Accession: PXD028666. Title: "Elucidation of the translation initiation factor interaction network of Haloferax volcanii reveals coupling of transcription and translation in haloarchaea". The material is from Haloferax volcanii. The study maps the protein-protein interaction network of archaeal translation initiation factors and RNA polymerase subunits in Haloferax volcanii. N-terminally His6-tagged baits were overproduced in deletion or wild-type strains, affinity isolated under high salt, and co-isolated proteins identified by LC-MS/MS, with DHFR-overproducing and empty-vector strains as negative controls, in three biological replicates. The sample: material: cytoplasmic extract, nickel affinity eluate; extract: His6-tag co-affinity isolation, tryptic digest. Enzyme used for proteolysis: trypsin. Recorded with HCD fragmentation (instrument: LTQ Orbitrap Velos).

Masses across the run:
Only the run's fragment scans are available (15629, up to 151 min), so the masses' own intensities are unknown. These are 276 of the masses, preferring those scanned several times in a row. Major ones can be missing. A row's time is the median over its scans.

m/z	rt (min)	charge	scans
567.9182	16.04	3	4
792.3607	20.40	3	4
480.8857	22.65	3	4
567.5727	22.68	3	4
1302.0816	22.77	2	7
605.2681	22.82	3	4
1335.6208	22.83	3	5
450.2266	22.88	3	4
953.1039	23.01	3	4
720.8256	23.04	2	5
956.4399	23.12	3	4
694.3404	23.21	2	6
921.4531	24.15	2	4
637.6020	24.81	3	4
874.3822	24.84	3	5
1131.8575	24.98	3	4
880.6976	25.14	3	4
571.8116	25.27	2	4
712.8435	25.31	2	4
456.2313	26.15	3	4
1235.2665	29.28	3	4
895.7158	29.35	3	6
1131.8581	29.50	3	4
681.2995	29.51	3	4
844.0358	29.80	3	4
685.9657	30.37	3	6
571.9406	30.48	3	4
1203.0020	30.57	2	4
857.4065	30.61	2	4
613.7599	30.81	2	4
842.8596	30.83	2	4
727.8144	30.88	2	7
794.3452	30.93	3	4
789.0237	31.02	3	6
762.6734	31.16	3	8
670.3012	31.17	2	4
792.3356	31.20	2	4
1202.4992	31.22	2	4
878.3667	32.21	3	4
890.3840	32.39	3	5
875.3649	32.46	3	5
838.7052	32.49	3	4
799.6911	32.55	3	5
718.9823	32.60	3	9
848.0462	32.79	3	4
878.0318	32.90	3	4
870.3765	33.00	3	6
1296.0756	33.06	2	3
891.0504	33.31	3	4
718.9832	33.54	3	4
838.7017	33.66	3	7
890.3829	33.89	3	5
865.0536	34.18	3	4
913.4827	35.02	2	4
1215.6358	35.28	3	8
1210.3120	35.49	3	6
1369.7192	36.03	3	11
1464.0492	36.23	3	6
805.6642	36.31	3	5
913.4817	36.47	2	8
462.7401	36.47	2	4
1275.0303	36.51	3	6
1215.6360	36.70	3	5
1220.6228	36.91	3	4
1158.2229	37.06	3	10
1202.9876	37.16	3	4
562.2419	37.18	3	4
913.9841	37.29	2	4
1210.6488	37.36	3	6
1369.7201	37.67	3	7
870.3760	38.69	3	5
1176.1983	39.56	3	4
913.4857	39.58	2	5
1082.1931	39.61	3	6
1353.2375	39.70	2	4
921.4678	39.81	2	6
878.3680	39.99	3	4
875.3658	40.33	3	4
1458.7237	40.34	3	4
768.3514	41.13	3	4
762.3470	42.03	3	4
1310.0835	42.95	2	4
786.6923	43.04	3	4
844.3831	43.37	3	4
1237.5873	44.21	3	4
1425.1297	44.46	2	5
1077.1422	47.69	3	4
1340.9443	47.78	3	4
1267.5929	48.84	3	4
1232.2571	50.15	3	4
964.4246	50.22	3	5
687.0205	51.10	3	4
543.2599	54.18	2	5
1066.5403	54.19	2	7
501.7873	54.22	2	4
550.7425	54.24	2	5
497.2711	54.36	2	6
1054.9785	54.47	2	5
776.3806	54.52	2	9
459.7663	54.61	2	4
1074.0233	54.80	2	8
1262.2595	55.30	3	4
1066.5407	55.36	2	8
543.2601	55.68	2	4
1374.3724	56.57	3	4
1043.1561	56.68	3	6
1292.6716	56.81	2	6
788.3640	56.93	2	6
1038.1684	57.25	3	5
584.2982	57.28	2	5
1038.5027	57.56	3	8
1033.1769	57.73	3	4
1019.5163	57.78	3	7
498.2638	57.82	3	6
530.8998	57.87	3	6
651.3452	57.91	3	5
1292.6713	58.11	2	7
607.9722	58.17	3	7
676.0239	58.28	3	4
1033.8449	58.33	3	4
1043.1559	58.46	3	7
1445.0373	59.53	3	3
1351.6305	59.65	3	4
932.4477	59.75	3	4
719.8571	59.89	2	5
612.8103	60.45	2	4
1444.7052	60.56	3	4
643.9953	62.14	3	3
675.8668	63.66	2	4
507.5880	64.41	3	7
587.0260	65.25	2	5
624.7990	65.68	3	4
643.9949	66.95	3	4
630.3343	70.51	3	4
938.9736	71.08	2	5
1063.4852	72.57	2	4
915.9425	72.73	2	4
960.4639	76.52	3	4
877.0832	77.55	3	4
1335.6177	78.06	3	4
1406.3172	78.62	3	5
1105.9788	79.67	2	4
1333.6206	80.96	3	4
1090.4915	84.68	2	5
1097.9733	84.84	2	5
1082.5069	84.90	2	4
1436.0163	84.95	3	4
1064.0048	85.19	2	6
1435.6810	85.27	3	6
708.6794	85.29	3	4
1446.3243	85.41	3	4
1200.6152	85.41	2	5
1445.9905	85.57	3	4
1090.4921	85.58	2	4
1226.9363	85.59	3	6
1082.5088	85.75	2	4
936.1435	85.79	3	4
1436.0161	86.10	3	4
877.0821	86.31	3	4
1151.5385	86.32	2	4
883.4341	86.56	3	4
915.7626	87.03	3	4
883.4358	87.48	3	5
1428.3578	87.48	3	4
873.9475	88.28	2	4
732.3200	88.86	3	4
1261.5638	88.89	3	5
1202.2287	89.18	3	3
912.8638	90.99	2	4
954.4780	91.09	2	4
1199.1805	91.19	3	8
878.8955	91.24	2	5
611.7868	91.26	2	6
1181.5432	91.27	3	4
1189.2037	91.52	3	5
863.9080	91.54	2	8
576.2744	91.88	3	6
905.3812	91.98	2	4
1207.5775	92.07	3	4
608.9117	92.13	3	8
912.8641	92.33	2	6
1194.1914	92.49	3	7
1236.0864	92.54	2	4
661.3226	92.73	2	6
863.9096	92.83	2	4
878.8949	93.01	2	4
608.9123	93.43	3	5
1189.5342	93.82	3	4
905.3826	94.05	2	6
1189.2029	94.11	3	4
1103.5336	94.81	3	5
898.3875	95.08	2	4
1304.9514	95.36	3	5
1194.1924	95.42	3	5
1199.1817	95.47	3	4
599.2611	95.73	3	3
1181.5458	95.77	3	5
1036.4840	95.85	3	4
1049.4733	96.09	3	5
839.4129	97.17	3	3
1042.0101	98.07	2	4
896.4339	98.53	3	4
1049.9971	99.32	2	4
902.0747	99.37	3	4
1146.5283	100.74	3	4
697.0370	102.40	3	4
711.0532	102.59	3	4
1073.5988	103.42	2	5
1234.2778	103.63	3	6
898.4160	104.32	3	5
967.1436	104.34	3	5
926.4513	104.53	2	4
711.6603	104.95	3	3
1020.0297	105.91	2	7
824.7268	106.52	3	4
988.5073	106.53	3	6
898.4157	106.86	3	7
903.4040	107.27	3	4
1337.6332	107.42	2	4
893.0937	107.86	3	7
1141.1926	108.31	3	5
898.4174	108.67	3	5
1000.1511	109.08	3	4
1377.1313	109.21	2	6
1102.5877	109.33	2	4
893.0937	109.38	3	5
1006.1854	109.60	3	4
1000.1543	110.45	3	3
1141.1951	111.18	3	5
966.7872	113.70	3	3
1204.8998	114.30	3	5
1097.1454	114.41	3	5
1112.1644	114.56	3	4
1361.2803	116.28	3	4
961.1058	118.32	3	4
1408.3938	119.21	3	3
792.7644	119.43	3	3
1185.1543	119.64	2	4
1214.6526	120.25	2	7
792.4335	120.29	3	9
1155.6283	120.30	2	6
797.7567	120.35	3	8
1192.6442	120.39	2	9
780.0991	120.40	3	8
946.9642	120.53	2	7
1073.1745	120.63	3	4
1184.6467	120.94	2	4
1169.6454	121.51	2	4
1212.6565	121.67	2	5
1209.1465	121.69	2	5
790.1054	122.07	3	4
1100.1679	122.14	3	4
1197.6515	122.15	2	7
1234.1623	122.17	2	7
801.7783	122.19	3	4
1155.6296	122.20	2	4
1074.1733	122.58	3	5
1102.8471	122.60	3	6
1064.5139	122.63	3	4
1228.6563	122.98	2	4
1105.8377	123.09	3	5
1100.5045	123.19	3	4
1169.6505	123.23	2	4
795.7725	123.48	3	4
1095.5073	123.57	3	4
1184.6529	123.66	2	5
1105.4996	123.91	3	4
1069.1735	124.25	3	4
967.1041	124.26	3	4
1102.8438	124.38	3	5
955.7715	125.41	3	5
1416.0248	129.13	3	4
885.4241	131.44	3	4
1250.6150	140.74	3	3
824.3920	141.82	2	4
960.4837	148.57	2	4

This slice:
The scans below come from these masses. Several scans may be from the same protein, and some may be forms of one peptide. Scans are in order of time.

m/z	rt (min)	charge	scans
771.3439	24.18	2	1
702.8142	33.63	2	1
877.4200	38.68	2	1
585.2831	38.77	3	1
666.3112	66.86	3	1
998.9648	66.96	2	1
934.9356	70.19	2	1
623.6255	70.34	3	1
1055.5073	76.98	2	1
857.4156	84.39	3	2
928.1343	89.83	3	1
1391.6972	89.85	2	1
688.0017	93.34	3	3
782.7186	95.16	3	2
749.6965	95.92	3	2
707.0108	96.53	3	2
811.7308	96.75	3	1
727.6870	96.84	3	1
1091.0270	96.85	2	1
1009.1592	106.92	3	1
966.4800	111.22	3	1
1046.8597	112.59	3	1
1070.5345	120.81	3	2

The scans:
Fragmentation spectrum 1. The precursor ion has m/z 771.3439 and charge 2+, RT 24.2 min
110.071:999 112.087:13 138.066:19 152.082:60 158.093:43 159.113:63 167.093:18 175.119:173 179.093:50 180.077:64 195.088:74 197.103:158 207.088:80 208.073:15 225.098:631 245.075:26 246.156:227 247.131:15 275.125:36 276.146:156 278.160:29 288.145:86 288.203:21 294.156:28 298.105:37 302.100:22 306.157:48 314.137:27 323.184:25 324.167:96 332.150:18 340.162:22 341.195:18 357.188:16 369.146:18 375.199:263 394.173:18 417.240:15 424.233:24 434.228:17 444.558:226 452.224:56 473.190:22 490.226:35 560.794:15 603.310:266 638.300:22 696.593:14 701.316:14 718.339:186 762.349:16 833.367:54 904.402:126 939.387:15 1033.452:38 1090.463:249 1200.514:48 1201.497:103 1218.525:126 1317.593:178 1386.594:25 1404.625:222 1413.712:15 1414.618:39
Peak labels:
175.12,y1
246.16,y2
375.20,y3
490.23,y4
603.31,y5
718.34,y6
833.37,y7
904.40,y8
1033.45,y9
1090.46,y10
1218.53,y11
1317.59,y12
1404.63,y13
225.10,b2
324.17,b3
452.22,b4
939.39,b9
158.09,y1-NH3
357.19,y3-H2O
701.32,y6-NH3
1200.51,y11-H2O
1201.50,y11-NH3
207.09,b2-H2O
306.16,b3-H2O
197.10,a2
424.23,a4
245.08,int DE
302.10,int ADD
473.19,int DLDE
110.07,imm H
112.09,imm R-NH3
Plausible peptides:
1. HSVQGEADDLDEAR [0.99]
From: Translation initiation factor eIF-2B (FQA18_04565, A0A6C0UW22)

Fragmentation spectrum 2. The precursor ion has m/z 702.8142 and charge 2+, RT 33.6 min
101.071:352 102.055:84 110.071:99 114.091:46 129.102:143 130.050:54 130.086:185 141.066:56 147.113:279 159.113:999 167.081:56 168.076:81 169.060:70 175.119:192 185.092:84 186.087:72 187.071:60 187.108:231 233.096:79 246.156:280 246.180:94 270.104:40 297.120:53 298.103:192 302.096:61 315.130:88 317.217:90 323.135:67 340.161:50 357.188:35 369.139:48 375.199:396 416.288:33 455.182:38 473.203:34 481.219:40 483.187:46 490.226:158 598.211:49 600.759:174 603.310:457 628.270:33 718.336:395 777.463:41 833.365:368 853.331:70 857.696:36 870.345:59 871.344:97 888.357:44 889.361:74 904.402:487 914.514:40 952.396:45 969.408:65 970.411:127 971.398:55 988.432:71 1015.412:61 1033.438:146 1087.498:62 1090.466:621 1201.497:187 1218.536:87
Relative to scan 1, this peptide measures about 137.06 Da lighter. The peaks in common include scan 1's y4, y5, y6, y7, y8, y9, y10 and y11. Shifted by that mass: that scan's b3 to 187.11 (b2 here).
Peak labels:
175.12,y1
246.16,y2
375.20,y3
490.23,y4
603.31,y5
718.34,y6
833.37,y7
904.40,y8
1033.44,y9
1090.47,y10
1218.54,y11
187.11,b2
357.19,y3-H2O
473.20,y4-NH3
1201.50,y11-NH3
600.76,y11-H2O++
159.11,a2
169.06,int GE-H2O
186.09,int QG
187.07,int GE
297.12,int QGE-H2O
302.10,int ADD
315.13,int QGE
101.07,imm Q
102.06,imm E
Plausible peptides:
1. SVQGEADDLDEAR [0.99]
From: Translation initiation factor eIF-2B (FQA18_04565, A0A6C0UW22)

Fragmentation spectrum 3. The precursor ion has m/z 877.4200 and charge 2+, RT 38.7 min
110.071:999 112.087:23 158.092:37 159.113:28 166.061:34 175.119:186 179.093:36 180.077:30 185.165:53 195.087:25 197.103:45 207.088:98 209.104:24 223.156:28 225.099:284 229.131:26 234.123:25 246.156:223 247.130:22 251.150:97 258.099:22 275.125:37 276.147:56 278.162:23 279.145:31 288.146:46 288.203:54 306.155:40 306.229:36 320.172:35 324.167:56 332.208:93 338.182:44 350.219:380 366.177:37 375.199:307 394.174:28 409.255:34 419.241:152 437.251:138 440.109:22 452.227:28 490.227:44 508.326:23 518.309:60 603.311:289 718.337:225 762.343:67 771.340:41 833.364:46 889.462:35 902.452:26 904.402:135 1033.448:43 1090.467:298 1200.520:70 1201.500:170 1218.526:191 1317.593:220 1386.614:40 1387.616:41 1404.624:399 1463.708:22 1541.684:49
Compared with scan 1, the neutral mass is about 212.15 Da heavier. Shared peaks include scan 1's y6, y7, y8, y9, y10, y11, y12 and y13. Shifted by that mass: that scan's b2 to 437.25 (b4 here).
Peak labels:
175.12,y1
246.16,y2
375.20,y3
490.23,y4
603.31,y5
718.34,y6
833.36,y7
904.40,y8
1033.45,y9
1090.47,y10
1218.53,y11
1317.59,y12
1404.62,y13
1541.68,y14
771.34,y14++
350.22,b3
437.25,b4
158.09,y1-NH3
229.13,y2-NH3
1200.52,y11-H2O
1201.50,y11-NH3
1386.61,y13-H2O
762.34,y14-H2O++
332.21,b3-H2O
419.24,b4-H2O
518.31,b5-H2O
185.17,a2
409.26,a4
197.10,int HS-CO
207.09,int HS-H2O
223.16,int LH-CO
225.10,int HS
251.15,int LH
306.16,int HSV-H2O
320.17,int LHS-H2O
324.17,int HSV
338.18,int LHS
452.23,int HSVQ
110.07,imm H
112.09,imm R-NH3
1387.62,y13-H2O isotope
Plausible peptides:
1. VLHSVQGEADDLDEAR [0.99]
From: Translation initiation factor eIF-2B (FQA18_04565, A0A6C0UW22)

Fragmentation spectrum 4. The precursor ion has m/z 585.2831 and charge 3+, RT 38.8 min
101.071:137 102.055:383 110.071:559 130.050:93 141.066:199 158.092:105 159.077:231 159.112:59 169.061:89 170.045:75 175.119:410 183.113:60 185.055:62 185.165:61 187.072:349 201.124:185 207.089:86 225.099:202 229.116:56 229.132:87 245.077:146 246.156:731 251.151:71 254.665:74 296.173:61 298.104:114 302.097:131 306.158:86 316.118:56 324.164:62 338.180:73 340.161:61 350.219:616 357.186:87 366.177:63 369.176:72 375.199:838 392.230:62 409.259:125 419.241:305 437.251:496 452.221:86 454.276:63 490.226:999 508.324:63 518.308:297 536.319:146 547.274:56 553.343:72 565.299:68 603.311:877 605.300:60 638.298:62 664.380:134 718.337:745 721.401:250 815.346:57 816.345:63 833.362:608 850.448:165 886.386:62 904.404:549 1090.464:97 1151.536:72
Same neutral mass as scan 3, in a different charge state and at about the same time. Recurring here: that scan's y2, y3, y4, y5, y6, y7, y8 and y10.
Peak labels:
175.12,y1
246.16,y2
375.20,y3
490.23,y4
603.31,y5
718.34,y6
833.36,y7
904.40,y8
1090.46,y10
350.22,b3
437.25,b4
536.32,b5
664.38,b6
721.40,b7
850.45,b8
1151.54,b11
158.09,y1-NH3
229.13,y2-NH3
357.19,y3-H2O
815.35,y7-H2O
816.35,y7-NH3
886.39,y8-H2O
419.24,b4-H2O
518.31,b5-H2O
185.17,a2
409.26,a4
508.32,a5
159.08,int GE-CO
169.06,int GE-H2O
187.07,int GE
207.09,int HS-H2O
225.10,int HS
245.08,int DE
251.15,int LH
302.10,int ADD
306.16,int HSV-H2O
324.16,int HSV
338.18,int LHS
101.07,imm Q
102.06,imm E
110.07,imm H
Plausible peptides:
1. VLHSVQGEADDLDEAR [0.99]
From: Translation initiation factor eIF-2B (FQA18_04565, A0A6C0UW22)

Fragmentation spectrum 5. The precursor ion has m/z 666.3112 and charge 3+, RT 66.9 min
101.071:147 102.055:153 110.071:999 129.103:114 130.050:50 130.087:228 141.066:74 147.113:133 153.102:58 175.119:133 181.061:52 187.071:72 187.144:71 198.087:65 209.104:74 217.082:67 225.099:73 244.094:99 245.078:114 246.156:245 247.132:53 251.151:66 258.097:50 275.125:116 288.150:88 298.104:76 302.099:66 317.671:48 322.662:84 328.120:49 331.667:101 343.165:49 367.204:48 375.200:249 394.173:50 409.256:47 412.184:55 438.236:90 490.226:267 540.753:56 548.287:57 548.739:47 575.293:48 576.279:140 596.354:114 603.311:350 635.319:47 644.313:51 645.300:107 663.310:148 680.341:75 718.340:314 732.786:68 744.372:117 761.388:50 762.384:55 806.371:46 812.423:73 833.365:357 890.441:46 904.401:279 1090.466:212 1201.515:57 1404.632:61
Compared with scan 4, the neutral mass is about 243.08 Da heavier. Recurring here: scan 4's y2, y3, y4, y5, y6, y7, y8 and y10. Moved by the same mass: that scan's b4 to 680.34 (b6 here).
Peak labels:
175.12,y1
246.16,y2
375.20,y3
490.23,y4
603.31,y5
718.34,y6
833.37,y7
904.40,y8
1090.47,y10
1404.63,y13
244.09,b2
343.17,b3
680.34,b6
438.24,b4-H2O
575.29,b5-H2O
576.28,b5-NH3
288.15,b5-H2O++
663.31,b6-NH3
331.67,b6-H2O++
761.39,b7-H2O
762.38,b7-NH3
890.44,b8-NH3
101.07,a1
187.07,int GE
217.08,int DE-CO
225.10,int HS
245.08,int DE
251.15,int LH
302.10,int ADD
102.06,imm E
110.07,imm H
Plausible peptides:
1. QDVLHSVQGEADDLDEAR [0.99]
From: Translation initiation factor eIF-2B (FQA18_04565, A0A6C0UW22)

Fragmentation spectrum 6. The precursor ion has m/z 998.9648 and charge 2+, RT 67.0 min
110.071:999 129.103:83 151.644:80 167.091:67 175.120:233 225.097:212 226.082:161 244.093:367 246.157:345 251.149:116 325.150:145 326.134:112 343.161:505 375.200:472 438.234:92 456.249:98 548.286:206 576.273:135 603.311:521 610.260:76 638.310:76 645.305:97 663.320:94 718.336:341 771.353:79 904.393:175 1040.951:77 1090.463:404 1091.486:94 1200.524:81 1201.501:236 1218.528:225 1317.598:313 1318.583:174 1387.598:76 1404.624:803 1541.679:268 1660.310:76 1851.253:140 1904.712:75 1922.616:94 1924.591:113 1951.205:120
Same neutral mass as scan 5, in a different charge state and at about the same time. Shared peaks include that scan's y1, y2, y3, y5, y6, y8, y10 and y13.
Peak labels:
175.12,y1
246.16,y2
375.20,y3
603.31,y5
718.34,y6
904.39,y8
1090.46,y10
1218.53,y11
1317.60,y12
1404.62,y13
1541.68,y14
771.35,y14++
244.09,b2
343.16,b3
456.25,b4
1200.52,y11-H2O
1201.50,y11-NH3
1387.60,y13-NH3
226.08,b2-H2O
325.15,b3-H2O
326.13,b3-NH3
438.23,b4-H2O
576.27,b5-NH3
663.32,b6-NH3
225.10,int HS
251.15,int LH
110.07,imm H
Plausible peptides:
1. QDVLHSVQGEADDLDEAR [0.99]
From: Translation initiation factor eIF-2B (FQA18_04565, A0A6C0UW22)

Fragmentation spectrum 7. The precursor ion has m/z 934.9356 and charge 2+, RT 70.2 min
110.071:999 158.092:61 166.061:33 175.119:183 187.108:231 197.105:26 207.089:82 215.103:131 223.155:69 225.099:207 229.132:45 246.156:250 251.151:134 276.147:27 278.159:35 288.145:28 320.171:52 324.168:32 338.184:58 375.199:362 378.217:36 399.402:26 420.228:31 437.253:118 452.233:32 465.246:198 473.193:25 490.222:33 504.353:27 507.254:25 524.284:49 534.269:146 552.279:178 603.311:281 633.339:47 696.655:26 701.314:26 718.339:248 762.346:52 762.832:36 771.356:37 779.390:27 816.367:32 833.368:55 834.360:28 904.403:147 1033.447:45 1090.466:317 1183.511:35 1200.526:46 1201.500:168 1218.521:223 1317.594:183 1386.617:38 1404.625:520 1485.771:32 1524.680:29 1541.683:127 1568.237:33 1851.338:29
Compared with scan 4, the neutral mass is about 115.03 Da heavier. The peaks in common include scan 4's y2, y3, y4, y5, y6, y7, y8 and y10. Moved by the same mass: that scan's b3 to 465.25 (b4 here), b4 to 552.28 (b5 here).
Peak labels:
175.12,y1
246.16,y2
375.20,y3
490.22,y4
603.31,y5
718.34,y6
833.37,y7
904.40,y8
1033.45,y9
1090.47,y10
1218.52,y11
1317.59,y12
1404.63,y13
1541.68,y14
215.10,b2
465.25,b4
552.28,b5
158.09,y1-NH3
229.13,y2-NH3
701.31,y6-NH3
1201.50,y11-NH3
1386.62,y13-H2O
762.35,y14-H2O++
762.83,y14-NH3++
534.27,b5-H2O
633.34,b6-H2O
187.11,a2
437.25,a4
524.28,a5
197.11,int HS-CO
207.09,int HS-H2O
223.16,int LH-CO
225.10,int HS
251.15,int LH
320.17,int LHS-H2O
324.17,int HSV
338.18,int LHS
110.07,imm H
Plausible peptides:
1. DVLHSVQGEADDLDEAR [0.99]
From: Translation initiation factor eIF-2B (FQA18_04565, A0A6C0UW22)

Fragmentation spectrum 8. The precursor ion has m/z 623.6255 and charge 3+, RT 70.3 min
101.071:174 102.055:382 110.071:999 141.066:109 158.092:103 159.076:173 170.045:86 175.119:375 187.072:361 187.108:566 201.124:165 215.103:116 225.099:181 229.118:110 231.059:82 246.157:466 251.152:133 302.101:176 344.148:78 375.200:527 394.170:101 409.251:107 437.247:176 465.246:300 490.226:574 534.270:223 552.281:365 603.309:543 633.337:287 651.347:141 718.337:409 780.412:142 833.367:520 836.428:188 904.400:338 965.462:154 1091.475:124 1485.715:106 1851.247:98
The same neutral mass as scan 7, in a different charge state and at about the same time. The peaks in common include scan 7's y1, y2, y3, y4, y5, y6, y7 and y8.
Peak labels:
175.12,y1
246.16,y2
375.20,y3
490.23,y4
603.31,y5
718.34,y6
833.37,y7
904.40,y8
215.10,b2
465.25,b4
552.28,b5
651.35,b6
836.43,b8
965.46,b9
158.09,y1-NH3
534.27,b5-H2O
633.34,b6-H2O
187.11,a2
159.08,int GE-CO
187.07,int GE
201.12,int DL-CO
225.10,int HS
229.12,int DL
251.15,int LH
302.10,int ADD
344.15,int DDL
101.07,imm Q
102.06,imm E
110.07,imm H
Plausible peptides:
1. DVLHSVQGEADDLDEAR [0.99]
From: Translation initiation factor eIF-2B (FQA18_04565, A0A6C0UW22)

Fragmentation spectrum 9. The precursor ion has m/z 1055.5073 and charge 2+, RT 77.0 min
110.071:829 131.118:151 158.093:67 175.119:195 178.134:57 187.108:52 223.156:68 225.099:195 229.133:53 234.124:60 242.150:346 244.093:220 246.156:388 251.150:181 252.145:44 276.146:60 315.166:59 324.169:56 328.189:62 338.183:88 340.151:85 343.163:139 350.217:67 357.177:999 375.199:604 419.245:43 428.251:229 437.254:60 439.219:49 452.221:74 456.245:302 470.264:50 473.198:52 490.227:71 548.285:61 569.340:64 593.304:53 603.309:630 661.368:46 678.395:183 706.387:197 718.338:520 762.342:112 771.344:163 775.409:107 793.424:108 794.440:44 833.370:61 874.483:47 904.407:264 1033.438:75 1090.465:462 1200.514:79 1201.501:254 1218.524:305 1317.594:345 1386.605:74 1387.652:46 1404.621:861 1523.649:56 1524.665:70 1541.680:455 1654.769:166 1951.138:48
Compared with scan 6, the neutral mass is about 113.08 Da heavier. Shared peaks include that scan's y6, y8, y10, y11, y12, y13, y14 and y14++. Shifted by that mass: that scan's b2 to 357.18 (b3 here), b3 to 456.25 (b4 here).
Peak labels:
175.12,y1
246.16,y2
375.20,y3
490.23,y4
603.31,y5
718.34,y6
833.37,y7
904.41,y8
1033.44,y9
1090.47,y10
1218.52,y11
1317.59,y12
1404.62,y13
1541.68,y14
771.34,y14++
1654.77,y15
242.15,b2
357.18,b3
456.25,b4
706.39,b6
793.42,b7
158.09,y1-NH3
229.13,y2-NH3
473.20,y4-NH3
1200.51,y11-H2O
1201.50,y11-NH3
1386.61,y13-H2O
1524.67,y14-NH3
762.34,y14-H2O++
340.15,b3-NH3
439.22,b4-NH3
775.41,b7-H2O
874.48,b8-H2O
428.25,a4
678.40,a6
187.11,int SV
223.16,int LH-CO
225.10,int HS
244.09,int QD
251.15,int LH
315.17,int SVQ
324.17,int HSV
328.19,int DVL
338.18,int LHS
343.16,int QDV
350.22,int VLH
437.25,int VLHS
110.07,imm H
Plausible peptides:
1. LQDVLHSVQGEADDLDEAR [0.99]
From: Translation initiation factor eIF-2B (FQA18_04565, A0A6C0UW22)

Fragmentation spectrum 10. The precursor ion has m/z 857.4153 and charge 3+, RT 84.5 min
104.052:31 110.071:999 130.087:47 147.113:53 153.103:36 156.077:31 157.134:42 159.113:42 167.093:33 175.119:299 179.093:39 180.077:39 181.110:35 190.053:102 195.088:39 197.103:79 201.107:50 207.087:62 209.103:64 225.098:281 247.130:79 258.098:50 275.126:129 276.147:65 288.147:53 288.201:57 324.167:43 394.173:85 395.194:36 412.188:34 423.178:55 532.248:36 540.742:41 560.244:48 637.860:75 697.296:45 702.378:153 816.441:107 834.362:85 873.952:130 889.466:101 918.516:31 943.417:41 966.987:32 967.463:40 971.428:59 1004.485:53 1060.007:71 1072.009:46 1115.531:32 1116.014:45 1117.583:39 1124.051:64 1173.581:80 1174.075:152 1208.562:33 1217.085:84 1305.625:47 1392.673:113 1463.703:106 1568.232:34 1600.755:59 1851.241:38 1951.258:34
Compared with scan 1, the neutral mass is about 1028.55 Da heavier. Shared peaks include scan 1's b2, b3 and y1.
Peak labels:
175.12,y1
918.52,y8
637.86,y11++
702.38,y12++
816.44,y14++
873.95,y15++
966.99,y17++
1060.01,y19++
1124.05,y20++
1173.58,y21++
1217.09,y22++
225.10,b2
324.17,b3
1115.53,y20-NH3++
1208.56,y22-NH3++
207.09,b2-H2O
197.10,a2
110.07,imm H
1174.08,y21++ isotope
Plausible peptides:
1. HSVQGEADDLDEARELTLSTIDR [0.99]
From: Translation initiation factor eIF-2B (FQA18_04565, A0A6C0UW22)

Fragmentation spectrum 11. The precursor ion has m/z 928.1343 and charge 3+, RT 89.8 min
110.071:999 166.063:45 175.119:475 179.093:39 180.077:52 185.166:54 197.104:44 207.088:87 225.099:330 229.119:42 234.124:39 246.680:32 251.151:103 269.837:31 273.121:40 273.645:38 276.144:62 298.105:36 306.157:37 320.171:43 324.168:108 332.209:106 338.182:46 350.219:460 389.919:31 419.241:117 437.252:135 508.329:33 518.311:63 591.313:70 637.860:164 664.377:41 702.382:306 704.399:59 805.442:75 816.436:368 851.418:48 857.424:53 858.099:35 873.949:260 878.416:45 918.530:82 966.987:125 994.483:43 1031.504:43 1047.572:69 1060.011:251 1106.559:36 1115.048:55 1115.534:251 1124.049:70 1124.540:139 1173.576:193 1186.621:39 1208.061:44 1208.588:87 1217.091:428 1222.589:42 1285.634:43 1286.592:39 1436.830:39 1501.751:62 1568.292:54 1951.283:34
Compared with scan 10, this peptide measures about 212.16 Da heavier. Shared peaks include scan 10's y12++, y14++, y15++, y17++, y19++, y20++, y21++ and y22++. Moved by the same mass: scan 10's b2 to 437.25 (b4 here).
Peak labels:
175.12,y1
591.31,y5
704.40,y6
805.44,y7
918.53,y8
1047.57,y9
637.86,y11++
702.38,y12++
816.44,y14++
873.95,y15++
966.99,y17++
1031.50,y18++
1060.01,y19++
1124.05,y20++
1173.58,y21++
1217.09,y22++
1285.63,y23++
857.42,y23+++
350.22,b3
437.25,b4
664.38,b6
273.12,y2-NH3
1501.75,y13-NH3
1115.05,y20-H2O++
1115.53,y20-NH3++
1208.59,y22-NH3++
332.21,b3-H2O
419.24,b4-H2O
518.31,b5-H2O
185.17,a2
197.10,int HS-CO
207.09,int HS-H2O
225.10,int HS
229.12,int DL
251.15,int LH
306.16,int HSV-H2O
320.17,int LHS-H2O
324.17,int HSV
338.18,int LHS
110.07,imm H
Plausible peptides:
1. VLHSVQGEADDLDEARELTLSTIDR [0.99]
From: Translation initiation factor eIF-2B (FQA18_04565, A0A6C0UW22)

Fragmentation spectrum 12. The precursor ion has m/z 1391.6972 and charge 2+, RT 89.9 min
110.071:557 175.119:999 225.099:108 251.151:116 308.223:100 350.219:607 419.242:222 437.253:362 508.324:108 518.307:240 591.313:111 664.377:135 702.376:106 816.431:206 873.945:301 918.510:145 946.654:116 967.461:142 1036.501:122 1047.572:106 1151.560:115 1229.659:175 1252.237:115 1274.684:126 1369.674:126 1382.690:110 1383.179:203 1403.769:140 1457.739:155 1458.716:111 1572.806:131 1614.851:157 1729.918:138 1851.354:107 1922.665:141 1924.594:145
Same neutral mass as scan 11, at another charge and at about the same time. Recurring here: scan 11's b6, y1, y5, y8, y9, y12++, y14++ and y15++.
Peak labels:
175.12,y1
591.31,y5
918.51,y8
1047.57,y9
1274.68,y11
1403.77,y12
702.38,y12++
816.43,y14++
873.95,y15++
350.22,b3
437.25,b4
664.38,b6
1036.50,b10
1614.85,y14-NH3
419.24,b4-H2O
518.31,b5-H2O
1382.69,precursor-H2O++
1383.18,precursor-NH3++
225.10,int HS
251.15,int LH
110.07,imm H
Plausible peptides:
1. VLHSVQGEADDLDEARELTLSTIDR [0.90]
From: Translation initiation factor eIF-2B (FQA18_04565, A0A6C0UW22)

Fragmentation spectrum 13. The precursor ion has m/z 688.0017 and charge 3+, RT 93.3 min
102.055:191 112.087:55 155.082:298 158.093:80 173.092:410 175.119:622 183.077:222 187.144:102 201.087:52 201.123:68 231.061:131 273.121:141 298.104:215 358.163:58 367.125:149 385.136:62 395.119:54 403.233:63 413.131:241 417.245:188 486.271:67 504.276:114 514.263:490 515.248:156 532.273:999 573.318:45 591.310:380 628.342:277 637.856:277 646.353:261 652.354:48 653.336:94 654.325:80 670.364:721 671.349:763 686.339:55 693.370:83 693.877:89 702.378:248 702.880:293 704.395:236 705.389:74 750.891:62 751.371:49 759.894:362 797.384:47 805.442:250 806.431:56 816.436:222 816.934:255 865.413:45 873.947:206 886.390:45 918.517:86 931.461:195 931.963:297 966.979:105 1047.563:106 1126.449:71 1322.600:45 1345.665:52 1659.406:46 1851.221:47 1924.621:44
Compared with scan 10, this peptide measures about 508.24 Da lighter. The peaks in common include scan 10's y1, y8, y11++, y12++, y14++, y15++ and y17++.
Peak labels:
175.12,y1
403.23,y3
504.28,y4
591.31,y5
704.40,y6
805.44,y7
918.52,y8
1047.56,y9
637.86,y11++
702.38,y12++
759.89,y13++
816.44,y14++
873.95,y15++
931.46,y16++
966.98,y17++
201.09,b2
158.09,y1-NH3
273.12,y2-NH3
486.27,y4-H2O
693.37,y12-H2O++
750.89,y13-H2O++
751.37,y13-NH3++
183.08,b2-H2O
298.10,b3-H2O
413.13,b4-H2O
102.06,a1
173.09,a2
201.12,int LS
231.06,int DD
358.16,int LDE
112.09,imm R-NH3
693.88,y12-H2O++ isotope
702.88,y12++ isotope
816.93,y14++ isotope
931.96,y16++ isotope
Plausible peptides:
1. EADDLDEARELTLSTIDR [0.99]
From: Translation initiation factor eIF-2B (FQA18_04565, A0A6C0UW22)

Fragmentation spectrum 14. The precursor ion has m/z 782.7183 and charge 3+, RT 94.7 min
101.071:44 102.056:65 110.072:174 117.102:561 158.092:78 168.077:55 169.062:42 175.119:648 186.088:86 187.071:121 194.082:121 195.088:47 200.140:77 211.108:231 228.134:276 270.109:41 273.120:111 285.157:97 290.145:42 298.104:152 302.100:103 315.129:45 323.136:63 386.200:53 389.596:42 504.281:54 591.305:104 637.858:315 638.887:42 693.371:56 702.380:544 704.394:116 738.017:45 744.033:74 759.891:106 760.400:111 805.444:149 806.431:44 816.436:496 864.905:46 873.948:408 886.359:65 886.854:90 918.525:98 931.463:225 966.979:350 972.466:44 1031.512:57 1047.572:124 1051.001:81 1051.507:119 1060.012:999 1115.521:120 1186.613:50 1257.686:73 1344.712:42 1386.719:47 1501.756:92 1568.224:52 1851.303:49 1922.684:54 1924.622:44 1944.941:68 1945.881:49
Relative to scan 10, this peptide measures about 224.09 Da lighter. Recurring here: scan 10's y1, y8, y11++, y12++, y14++, y15++, y17++ and y19++.
Peak labels:
175.12,y1
290.15,y2
504.28,y4
591.31,y5
704.39,y6
805.44,y7
918.53,y8
1047.57,y9
637.86,y11++
702.38,y12++
759.89,y13++
816.44,y14++
873.95,y15++
931.46,y16++
966.98,y17++
1031.51,y18++
1060.01,y19++
228.13,b2
285.16,b3
972.47,b18++
158.09,y1-NH3
273.12,y2-NH3
386.20,y3-NH3
1257.69,y11-NH3
1386.72,y12-NH3
693.37,y12-H2O++
1501.76,y13-NH3
1051.00,y19-H2O++
1051.51,y19-NH3++
1115.52,y20-NH3++
211.11,b2-NH3
200.14,a2
169.06,int GE-H2O
186.09,int QG
187.07,int GE
302.10,int ADD
315.13,int QGE
101.07,imm Q
102.06,imm E
Plausible peptides:
1. VQGEADDLDEARELTLSTIDR [0.99]
From: Translation initiation factor eIF-2B (FQA18_04565, A0A6C0UW22)

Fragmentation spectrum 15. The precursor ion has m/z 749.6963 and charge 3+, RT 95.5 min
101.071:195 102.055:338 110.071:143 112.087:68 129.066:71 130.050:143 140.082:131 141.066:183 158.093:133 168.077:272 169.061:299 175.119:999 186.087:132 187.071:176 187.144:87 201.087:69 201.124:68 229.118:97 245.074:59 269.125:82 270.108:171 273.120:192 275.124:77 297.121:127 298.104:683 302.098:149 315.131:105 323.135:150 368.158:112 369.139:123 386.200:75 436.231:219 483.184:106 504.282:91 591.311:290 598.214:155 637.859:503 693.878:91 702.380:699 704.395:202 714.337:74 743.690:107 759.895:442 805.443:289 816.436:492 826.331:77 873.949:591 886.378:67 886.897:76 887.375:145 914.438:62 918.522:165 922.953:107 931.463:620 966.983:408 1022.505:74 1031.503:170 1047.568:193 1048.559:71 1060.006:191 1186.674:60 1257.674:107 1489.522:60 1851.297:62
Against scan 14, this peptide measures about 99.07 Da lighter. Recurring here: scan 14's y12++, y13++, y14++, y15++, y16++, y17++, y18++ and y19++. Moved by the same mass: scan 14's b3 to 186.09 (b2 here).
Peak labels:
175.12,y1
504.28,y4
591.31,y5
704.40,y6
805.44,y7
918.52,y8
1047.57,y9
637.86,y11++
702.38,y12++
759.90,y13++
816.44,y14++
873.95,y15++
931.46,y16++
966.98,y17++
1031.50,y18++
1060.01,y19++
186.09,b2
315.13,b3
273.12,y2-NH3
386.20,y3-NH3
1257.67,y11-NH3
922.95,y16-NH3++
1022.51,y18-H2O++
168.08,b2-H2O
169.06,b2-NH3
297.12,b3-H2O
298.10,b3-NH3
368.16,b4-H2O
369.14,b4-NH3
483.18,b5-H2O
598.21,b6-H2O
826.33,b8-H2O
101.07,a1
158.09,a2
743.69,precursor-H2O+++
187.07,int GE
201.09,int EA
201.12,int LS
229.12,int DL
302.10,int ADD
102.06,imm E
112.09,imm R-NH3
Plausible peptides:
1. QGEADDLDEARELTLSTIDR [0.99]
From: Translation initiation factor eIF-2B (FQA18_04565, A0A6C0UW22)

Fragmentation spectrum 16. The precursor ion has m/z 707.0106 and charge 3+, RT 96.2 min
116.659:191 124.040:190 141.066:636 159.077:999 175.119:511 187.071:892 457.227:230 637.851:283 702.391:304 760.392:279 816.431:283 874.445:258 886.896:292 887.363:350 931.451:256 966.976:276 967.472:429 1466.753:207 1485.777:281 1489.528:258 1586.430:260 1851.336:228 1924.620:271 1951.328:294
Relative to scan 13, the neutral mass is about 57.03 Da heavier. The peaks in common include that scan's y1, y11++, y14++, y16++ and y17++.
Peak labels:
175.12,y1
637.85,y11++
816.43,y14++
931.45,y16++
966.98,y17++
187.07,b2
159.08,a2
967.47,y17++ isotope
Plausible peptides:
1. GEADDLDEARELTLSTIDR [0.90]
From: Translation initiation factor eIF-2B (FQA18_04565, A0A6C0UW22)

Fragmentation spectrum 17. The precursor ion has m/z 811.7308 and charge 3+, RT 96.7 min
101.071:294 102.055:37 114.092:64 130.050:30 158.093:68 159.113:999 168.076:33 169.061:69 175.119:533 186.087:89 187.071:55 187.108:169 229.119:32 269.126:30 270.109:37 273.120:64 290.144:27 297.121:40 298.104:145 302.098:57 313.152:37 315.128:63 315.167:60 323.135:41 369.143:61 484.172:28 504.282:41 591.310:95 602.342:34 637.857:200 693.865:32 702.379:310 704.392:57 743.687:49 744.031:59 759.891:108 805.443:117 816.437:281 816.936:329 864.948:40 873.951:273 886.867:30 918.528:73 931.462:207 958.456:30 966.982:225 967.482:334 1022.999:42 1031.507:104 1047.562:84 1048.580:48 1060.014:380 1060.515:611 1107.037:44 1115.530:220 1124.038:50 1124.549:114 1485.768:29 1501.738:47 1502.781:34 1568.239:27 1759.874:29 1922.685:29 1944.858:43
Against scan 14, the neutral mass is about 87.04 Da heavier. Shared peaks include that scan's y12++, y13++, y14++, y15++, y16++, y17++, y18++ and y19++. Shifted by that mass: that scan's b2 to 315.17 (b3 here).
Peak labels:
175.12,y1
290.14,y2
504.28,y4
591.31,y5
704.39,y6
805.44,y7
918.53,y8
1047.56,y9
602.34,y10++
637.86,y11++
702.38,y12++
759.89,y13++
816.44,y14++
873.95,y15++
931.46,y16++
966.98,y17++
1031.51,y18++
1060.01,y19++
1124.04,y20++
187.11,b2
315.17,b3
158.09,y1-NH3
273.12,y2-NH3
693.87,y12-NH3++
1501.74,y13-NH3
864.95,y15-H2O++
1023.00,y18-NH3++
1115.53,y20-NH3++
159.11,a2
169.06,int GE-H2O
186.09,int QG
187.07,int GE
229.12,int DL
297.12,int QGE-H2O
302.10,int ADD
315.13,int QGE
101.07,imm Q
102.06,imm E
816.94,y14++ isotope
967.48,y17++ isotope
1060.52,y19++ isotope
1124.55,y20++ isotope
Plausible peptides:
1. SVQGEADDLDEARELTLSTIDR [0.99]
From: Translation initiation factor eIF-2B (FQA18_04565, A0A6C0UW22)

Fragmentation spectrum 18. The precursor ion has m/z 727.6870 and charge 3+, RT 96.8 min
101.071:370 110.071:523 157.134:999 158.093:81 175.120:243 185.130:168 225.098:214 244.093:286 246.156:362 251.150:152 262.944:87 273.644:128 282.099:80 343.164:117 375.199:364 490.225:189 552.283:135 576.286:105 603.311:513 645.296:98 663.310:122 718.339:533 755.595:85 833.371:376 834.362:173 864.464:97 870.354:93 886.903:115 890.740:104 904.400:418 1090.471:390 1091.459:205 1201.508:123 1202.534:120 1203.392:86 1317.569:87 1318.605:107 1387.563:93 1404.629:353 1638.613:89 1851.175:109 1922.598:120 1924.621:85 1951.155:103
Compared with scan 9, this peptide measures about 71.04 Da heavier. The peaks in common include that scan's y3, y4, y5, y6, y7, y8, y10 and y13. Moved by the same mass: scan 9's b7 to 864.46 (b8 here).
Peak labels:
175.12,y1
246.16,y2
375.20,y3
490.23,y4
603.31,y5
718.34,y6
833.37,y7
904.40,y8
1090.47,y10
1404.63,y13
185.13,b2
864.46,b8
158.09,y1-NH3
1201.51,y11-NH3
157.13,a2
225.10,int HS
244.09,int QD
251.15,int LH
343.16,int QDV
101.07,imm Q
110.07,imm H
Plausible peptides:
1. ALQDVLHSVQGEADDLDEAR [0.99]
From: Translation initiation factor eIF-2B (FQA18_04565, A0A6C0UW22)

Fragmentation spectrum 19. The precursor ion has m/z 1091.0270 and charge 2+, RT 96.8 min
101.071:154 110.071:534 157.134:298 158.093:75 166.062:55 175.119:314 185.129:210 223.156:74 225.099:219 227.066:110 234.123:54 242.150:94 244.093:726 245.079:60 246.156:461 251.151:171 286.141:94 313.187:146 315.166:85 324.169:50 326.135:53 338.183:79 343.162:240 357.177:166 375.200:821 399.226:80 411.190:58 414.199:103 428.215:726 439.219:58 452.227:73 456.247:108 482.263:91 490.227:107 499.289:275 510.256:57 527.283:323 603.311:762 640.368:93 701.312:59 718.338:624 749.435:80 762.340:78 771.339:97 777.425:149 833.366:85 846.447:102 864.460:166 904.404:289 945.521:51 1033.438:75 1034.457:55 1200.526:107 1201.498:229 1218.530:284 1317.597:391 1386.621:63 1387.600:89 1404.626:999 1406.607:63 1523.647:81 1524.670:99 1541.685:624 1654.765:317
The same neutral mass as scan 18, in a different charge state and at about the same time. Shared peaks include that scan's y2, y3, y4, y5, y6, y7, y8 and y13.
Peak labels:
175.12,y1
246.16,y2
375.20,y3
490.23,y4
603.31,y5
718.34,y6
833.37,y7
904.40,y8
1033.44,y9
1218.53,y11
1317.60,y12
1404.63,y13
1541.69,y14
771.34,y14++
1654.77,y15
185.13,b2
313.19,b3
428.22,b4
527.28,b5
640.37,b6
777.43,b7
864.46,b8
158.09,y1-NH3
701.31,y6-NH3
1201.50,y11-NH3
1386.62,y13-H2O
1387.60,y13-NH3
1524.67,y14-NH3
762.34,y14-H2O++
411.19,b4-NH3
510.26,b5-NH3
846.45,b8-H2O
945.52,b9-H2O
157.13,a2
499.29,a5
749.44,a7
223.16,int LH-CO
225.10,int HS
227.07,int DE-H2O
242.15,int LQ
244.09,int QD
245.08,int DE
251.15,int LH
315.17,int SVQ
324.17,int HSV
338.18,int LHS
343.16,int QDV
357.18,int LQD
414.20,int VQGE
452.23,int HSVQ
456.25,int LQDV
101.07,imm Q
110.07,imm H
Plausible peptides:
1. ALQDVLHSVQGEADDLDEAR [0.99]
From: Translation initiation factor eIF-2B (FQA18_04565, A0A6C0UW22)

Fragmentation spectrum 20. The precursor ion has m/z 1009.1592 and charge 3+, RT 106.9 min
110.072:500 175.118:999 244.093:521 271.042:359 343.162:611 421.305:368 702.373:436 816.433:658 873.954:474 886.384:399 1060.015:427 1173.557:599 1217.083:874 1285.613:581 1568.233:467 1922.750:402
Relative to scan 11, the neutral mass is about 243.07 Da heavier. Shared peaks include that scan's y1, y12++, y14++, y15++, y19++, y21++, y22++ and y23++.
Peak labels:
175.12,y1
702.37,y12++
816.43,y14++
873.95,y15++
1060.02,y19++
1173.56,y21++
1217.08,y22++
1285.61,y23++
244.09,b2
343.16,b3
110.07,imm H
Plausible peptides:
1. QDVLHSVQGEADDLDEARELTLSTIDR [0.90]
From: Translation initiation factor eIF-2B (FQA18_04565, A0A6C0UW22)

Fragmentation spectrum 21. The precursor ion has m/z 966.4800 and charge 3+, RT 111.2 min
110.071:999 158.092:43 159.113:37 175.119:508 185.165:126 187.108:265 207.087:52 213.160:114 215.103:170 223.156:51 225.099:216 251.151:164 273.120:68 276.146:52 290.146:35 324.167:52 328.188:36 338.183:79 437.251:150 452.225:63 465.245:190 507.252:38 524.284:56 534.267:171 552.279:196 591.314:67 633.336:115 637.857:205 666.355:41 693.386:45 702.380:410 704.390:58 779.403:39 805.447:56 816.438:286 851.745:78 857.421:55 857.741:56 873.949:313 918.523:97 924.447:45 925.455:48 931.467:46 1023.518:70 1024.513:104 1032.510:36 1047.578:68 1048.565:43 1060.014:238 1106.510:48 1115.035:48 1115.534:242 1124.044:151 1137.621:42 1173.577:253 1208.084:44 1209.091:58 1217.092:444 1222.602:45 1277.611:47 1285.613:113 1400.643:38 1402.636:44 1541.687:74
Against scan 11, this peptide measures about 115.04 Da heavier. Recurring here: scan 11's y14++, y15++, y19++, y20++, y21++, y22++, y23++ and y23+++. Shifted by that mass: scan 11's b3 to 465.25 (b4 here), b4 to 552.28 (b5 here), b6 to 779.40 (b7 here).
Peak labels:
175.12,y1
290.15,y2
591.31,y5
704.39,y6
805.45,y7
918.52,y8
1047.58,y9
524.28,y9++
637.86,y11++
702.38,y12++
816.44,y14++
873.95,y15++
931.47,y16++
1060.01,y19++
1124.04,y20++
1173.58,y21++
1217.09,y22++
1285.61,y23++
857.42,y23+++
215.10,b2
328.19,b3
465.25,b4
552.28,b5
779.40,b7
158.09,y1-NH3
273.12,y2-NH3
1115.04,y20-H2O++
1115.53,y20-NH3++
1208.08,y22-H2O++
534.27,b5-H2O
633.34,b6-H2O
187.11,a2
437.25,a4
185.17,int VL-CO
207.09,int HS-H2O
213.16,int VL
223.16,int LH-CO
225.10,int HS
251.15,int LH
324.17,int HSV
338.18,int LHS
452.23,int HSVQ
110.07,imm H
Plausible peptides:
1. DVLHSVQGEADDLDEARELTLSTIDR [0.99]
From: Translation initiation factor eIF-2B (FQA18_04565, A0A6C0UW22)

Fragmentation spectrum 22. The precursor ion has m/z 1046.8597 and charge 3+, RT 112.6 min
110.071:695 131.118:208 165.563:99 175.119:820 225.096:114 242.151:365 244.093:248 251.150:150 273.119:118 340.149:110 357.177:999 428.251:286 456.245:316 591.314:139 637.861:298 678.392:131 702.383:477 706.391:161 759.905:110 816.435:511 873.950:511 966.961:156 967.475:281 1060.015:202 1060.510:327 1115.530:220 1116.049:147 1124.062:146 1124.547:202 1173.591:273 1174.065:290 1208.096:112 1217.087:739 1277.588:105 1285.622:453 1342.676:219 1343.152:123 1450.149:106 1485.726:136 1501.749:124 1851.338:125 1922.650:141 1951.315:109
Relative to scan 20, this peptide measures about 113.10 Da heavier. The peaks in common include scan 20's y1, y12++, y14++, y15++, y19++, y22++ and y23++.
Peak labels:
175.12,y1
591.31,y5
637.86,y11++
702.38,y12++
759.91,y13++
816.44,y14++
873.95,y15++
966.96,y17++
1060.02,y19++
1124.06,y20++
1173.59,y21++
1217.09,y22++
1285.62,y23++
242.15,b2
357.18,b3
456.25,b4
706.39,b6
273.12,y2-NH3
1501.75,y13-NH3
1115.53,y20-NH3++
1208.10,y22-H2O++
340.15,b3-NH3
428.25,a4
678.39,a6
244.09,int QD
251.15,int LH
110.07,imm H
1060.51,y19++ isotope
Plausible peptides:
1. LQDVLHSVQGEADDLDEARELTLSTIDR [0.99]
From: Translation initiation factor eIF-2B (FQA18_04565, A0A6C0UW22)

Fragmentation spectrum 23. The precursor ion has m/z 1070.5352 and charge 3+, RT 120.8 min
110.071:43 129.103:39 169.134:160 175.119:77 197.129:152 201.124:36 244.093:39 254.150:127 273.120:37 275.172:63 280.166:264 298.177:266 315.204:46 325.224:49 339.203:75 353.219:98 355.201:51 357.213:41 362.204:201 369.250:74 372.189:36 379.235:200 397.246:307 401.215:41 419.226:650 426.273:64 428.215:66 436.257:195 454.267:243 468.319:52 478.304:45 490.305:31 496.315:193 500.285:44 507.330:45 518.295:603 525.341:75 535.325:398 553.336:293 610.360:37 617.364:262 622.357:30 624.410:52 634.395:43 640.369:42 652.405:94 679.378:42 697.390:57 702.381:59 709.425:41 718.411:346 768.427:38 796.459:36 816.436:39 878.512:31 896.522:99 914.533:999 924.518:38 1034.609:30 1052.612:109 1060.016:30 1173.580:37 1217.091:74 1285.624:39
Compared with scan 22, this peptide measures about 71.03 Da heavier. The peaks in common include that scan's y1, y12++, y14++, y19++, y21++, y22++ and y23++. Moved by the same mass: that scan's b3 to 428.22 (b4 here).
Peak labels:
175.12,y1
702.38,y12++
816.44,y14++
1060.02,y19++
1173.58,y21++
1217.09,y22++
1285.62,y23++
428.22,b4
640.37,b6
273.12,y2-NH3
622.36,b6-H2O
110.07,imm H
Plausible peptides:
1. ALQDVLHSVQGEADDLDEARELTLSTIDR [0.90]
From: Translation initiation factor eIF-2B (FQA18_04565, A0A6C0UW22)

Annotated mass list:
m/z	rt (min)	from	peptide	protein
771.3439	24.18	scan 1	HSVQGEADDLDEAR	Translation initiation factor eIF-2B (A0A6C0UW22)
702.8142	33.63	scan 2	SVQGEADDLDEAR	Translation initiation factor eIF-2B (A0A6C0UW22)
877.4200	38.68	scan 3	VLHSVQGEADDLDEAR	Translation initiation factor eIF-2B (A0A6C0UW22)
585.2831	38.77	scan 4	VLHSVQGEADDLDEAR	Translation initiation factor eIF-2B (A0A6C0UW22)
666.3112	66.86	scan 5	QDVLHSVQGEADDLDEAR	Translation initiation factor eIF-2B (A0A6C0UW22)
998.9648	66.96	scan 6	QDVLHSVQGEADDLDEAR	Translation initiation factor eIF-2B (A0A6C0UW22)
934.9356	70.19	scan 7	DVLHSVQGEADDLDEAR	Translation initiation factor eIF-2B (A0A6C0UW22)
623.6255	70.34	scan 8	DVLHSVQGEADDLDEAR	Translation initiation factor eIF-2B (A0A6C0UW22)
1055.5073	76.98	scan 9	LQDVLHSVQGEADDLDEAR	Translation initiation factor eIF-2B (A0A6C0UW22)
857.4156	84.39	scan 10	HSVQGEADDLDEARELTLSTIDR	Translation initiation factor eIF-2B (A0A6C0UW22)
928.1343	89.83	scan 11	VLHSVQGEADDLDEARELTLSTIDR	Translation initiation factor eIF-2B (A0A6C0UW22)
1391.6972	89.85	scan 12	VLHSVQGEADDLDEARELTLSTIDR	Translation initiation factor eIF-2B (A0A6C0UW22)
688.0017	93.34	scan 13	EADDLDEARELTLSTIDR	Translation initiation factor eIF-2B (A0A6C0UW22)
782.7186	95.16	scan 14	VQGEADDLDEARELTLSTIDR	Translation initiation factor eIF-2B (A0A6C0UW22)
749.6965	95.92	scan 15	QGEADDLDEARELTLSTIDR	Translation initiation factor eIF-2B (A0A6C0UW22)
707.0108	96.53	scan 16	GEADDLDEARELTLSTIDR	Translation initiation factor eIF-2B (A0A6C0UW22)
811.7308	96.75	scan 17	SVQGEADDLDEARELTLSTIDR	Translation initiation factor eIF-2B (A0A6C0UW22)
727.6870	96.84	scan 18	ALQDVLHSVQGEADDLDEAR	Translation initiation factor eIF-2B (A0A6C0UW22)
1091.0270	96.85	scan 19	ALQDVLHSVQGEADDLDEAR	Translation initiation factor eIF-2B (A0A6C0UW22)
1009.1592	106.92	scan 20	QDVLHSVQGEADDLDEARELTLSTIDR	Translation initiation factor eIF-2B (A0A6C0UW22)
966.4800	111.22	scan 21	DVLHSVQGEADDLDEARELTLSTIDR	Translation initiation factor eIF-2B (A0A6C0UW22)
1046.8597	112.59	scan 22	LQDVLHSVQGEADDLDEARELTLSTIDR	Translation initiation factor eIF-2B (A0A6C0UW22)
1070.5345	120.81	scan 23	ALQDVLHSVQGEADDLDEARELTLSTIDR	Translation initiation factor eIF-2B (A0A6C0UW22)

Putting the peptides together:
- Scans 1, 2, 3, 4, 5, 6, 7, 8, 9, 10, 11, 12, 13, 14, 15, 16, 17, 18, 19, 20, 21, 22 and 23: 18 peptides of Translation initiation factor eIF-2B (FQA18_04565, A0A6C0UW22). These scans cover residues 66-94 of its 282 residues.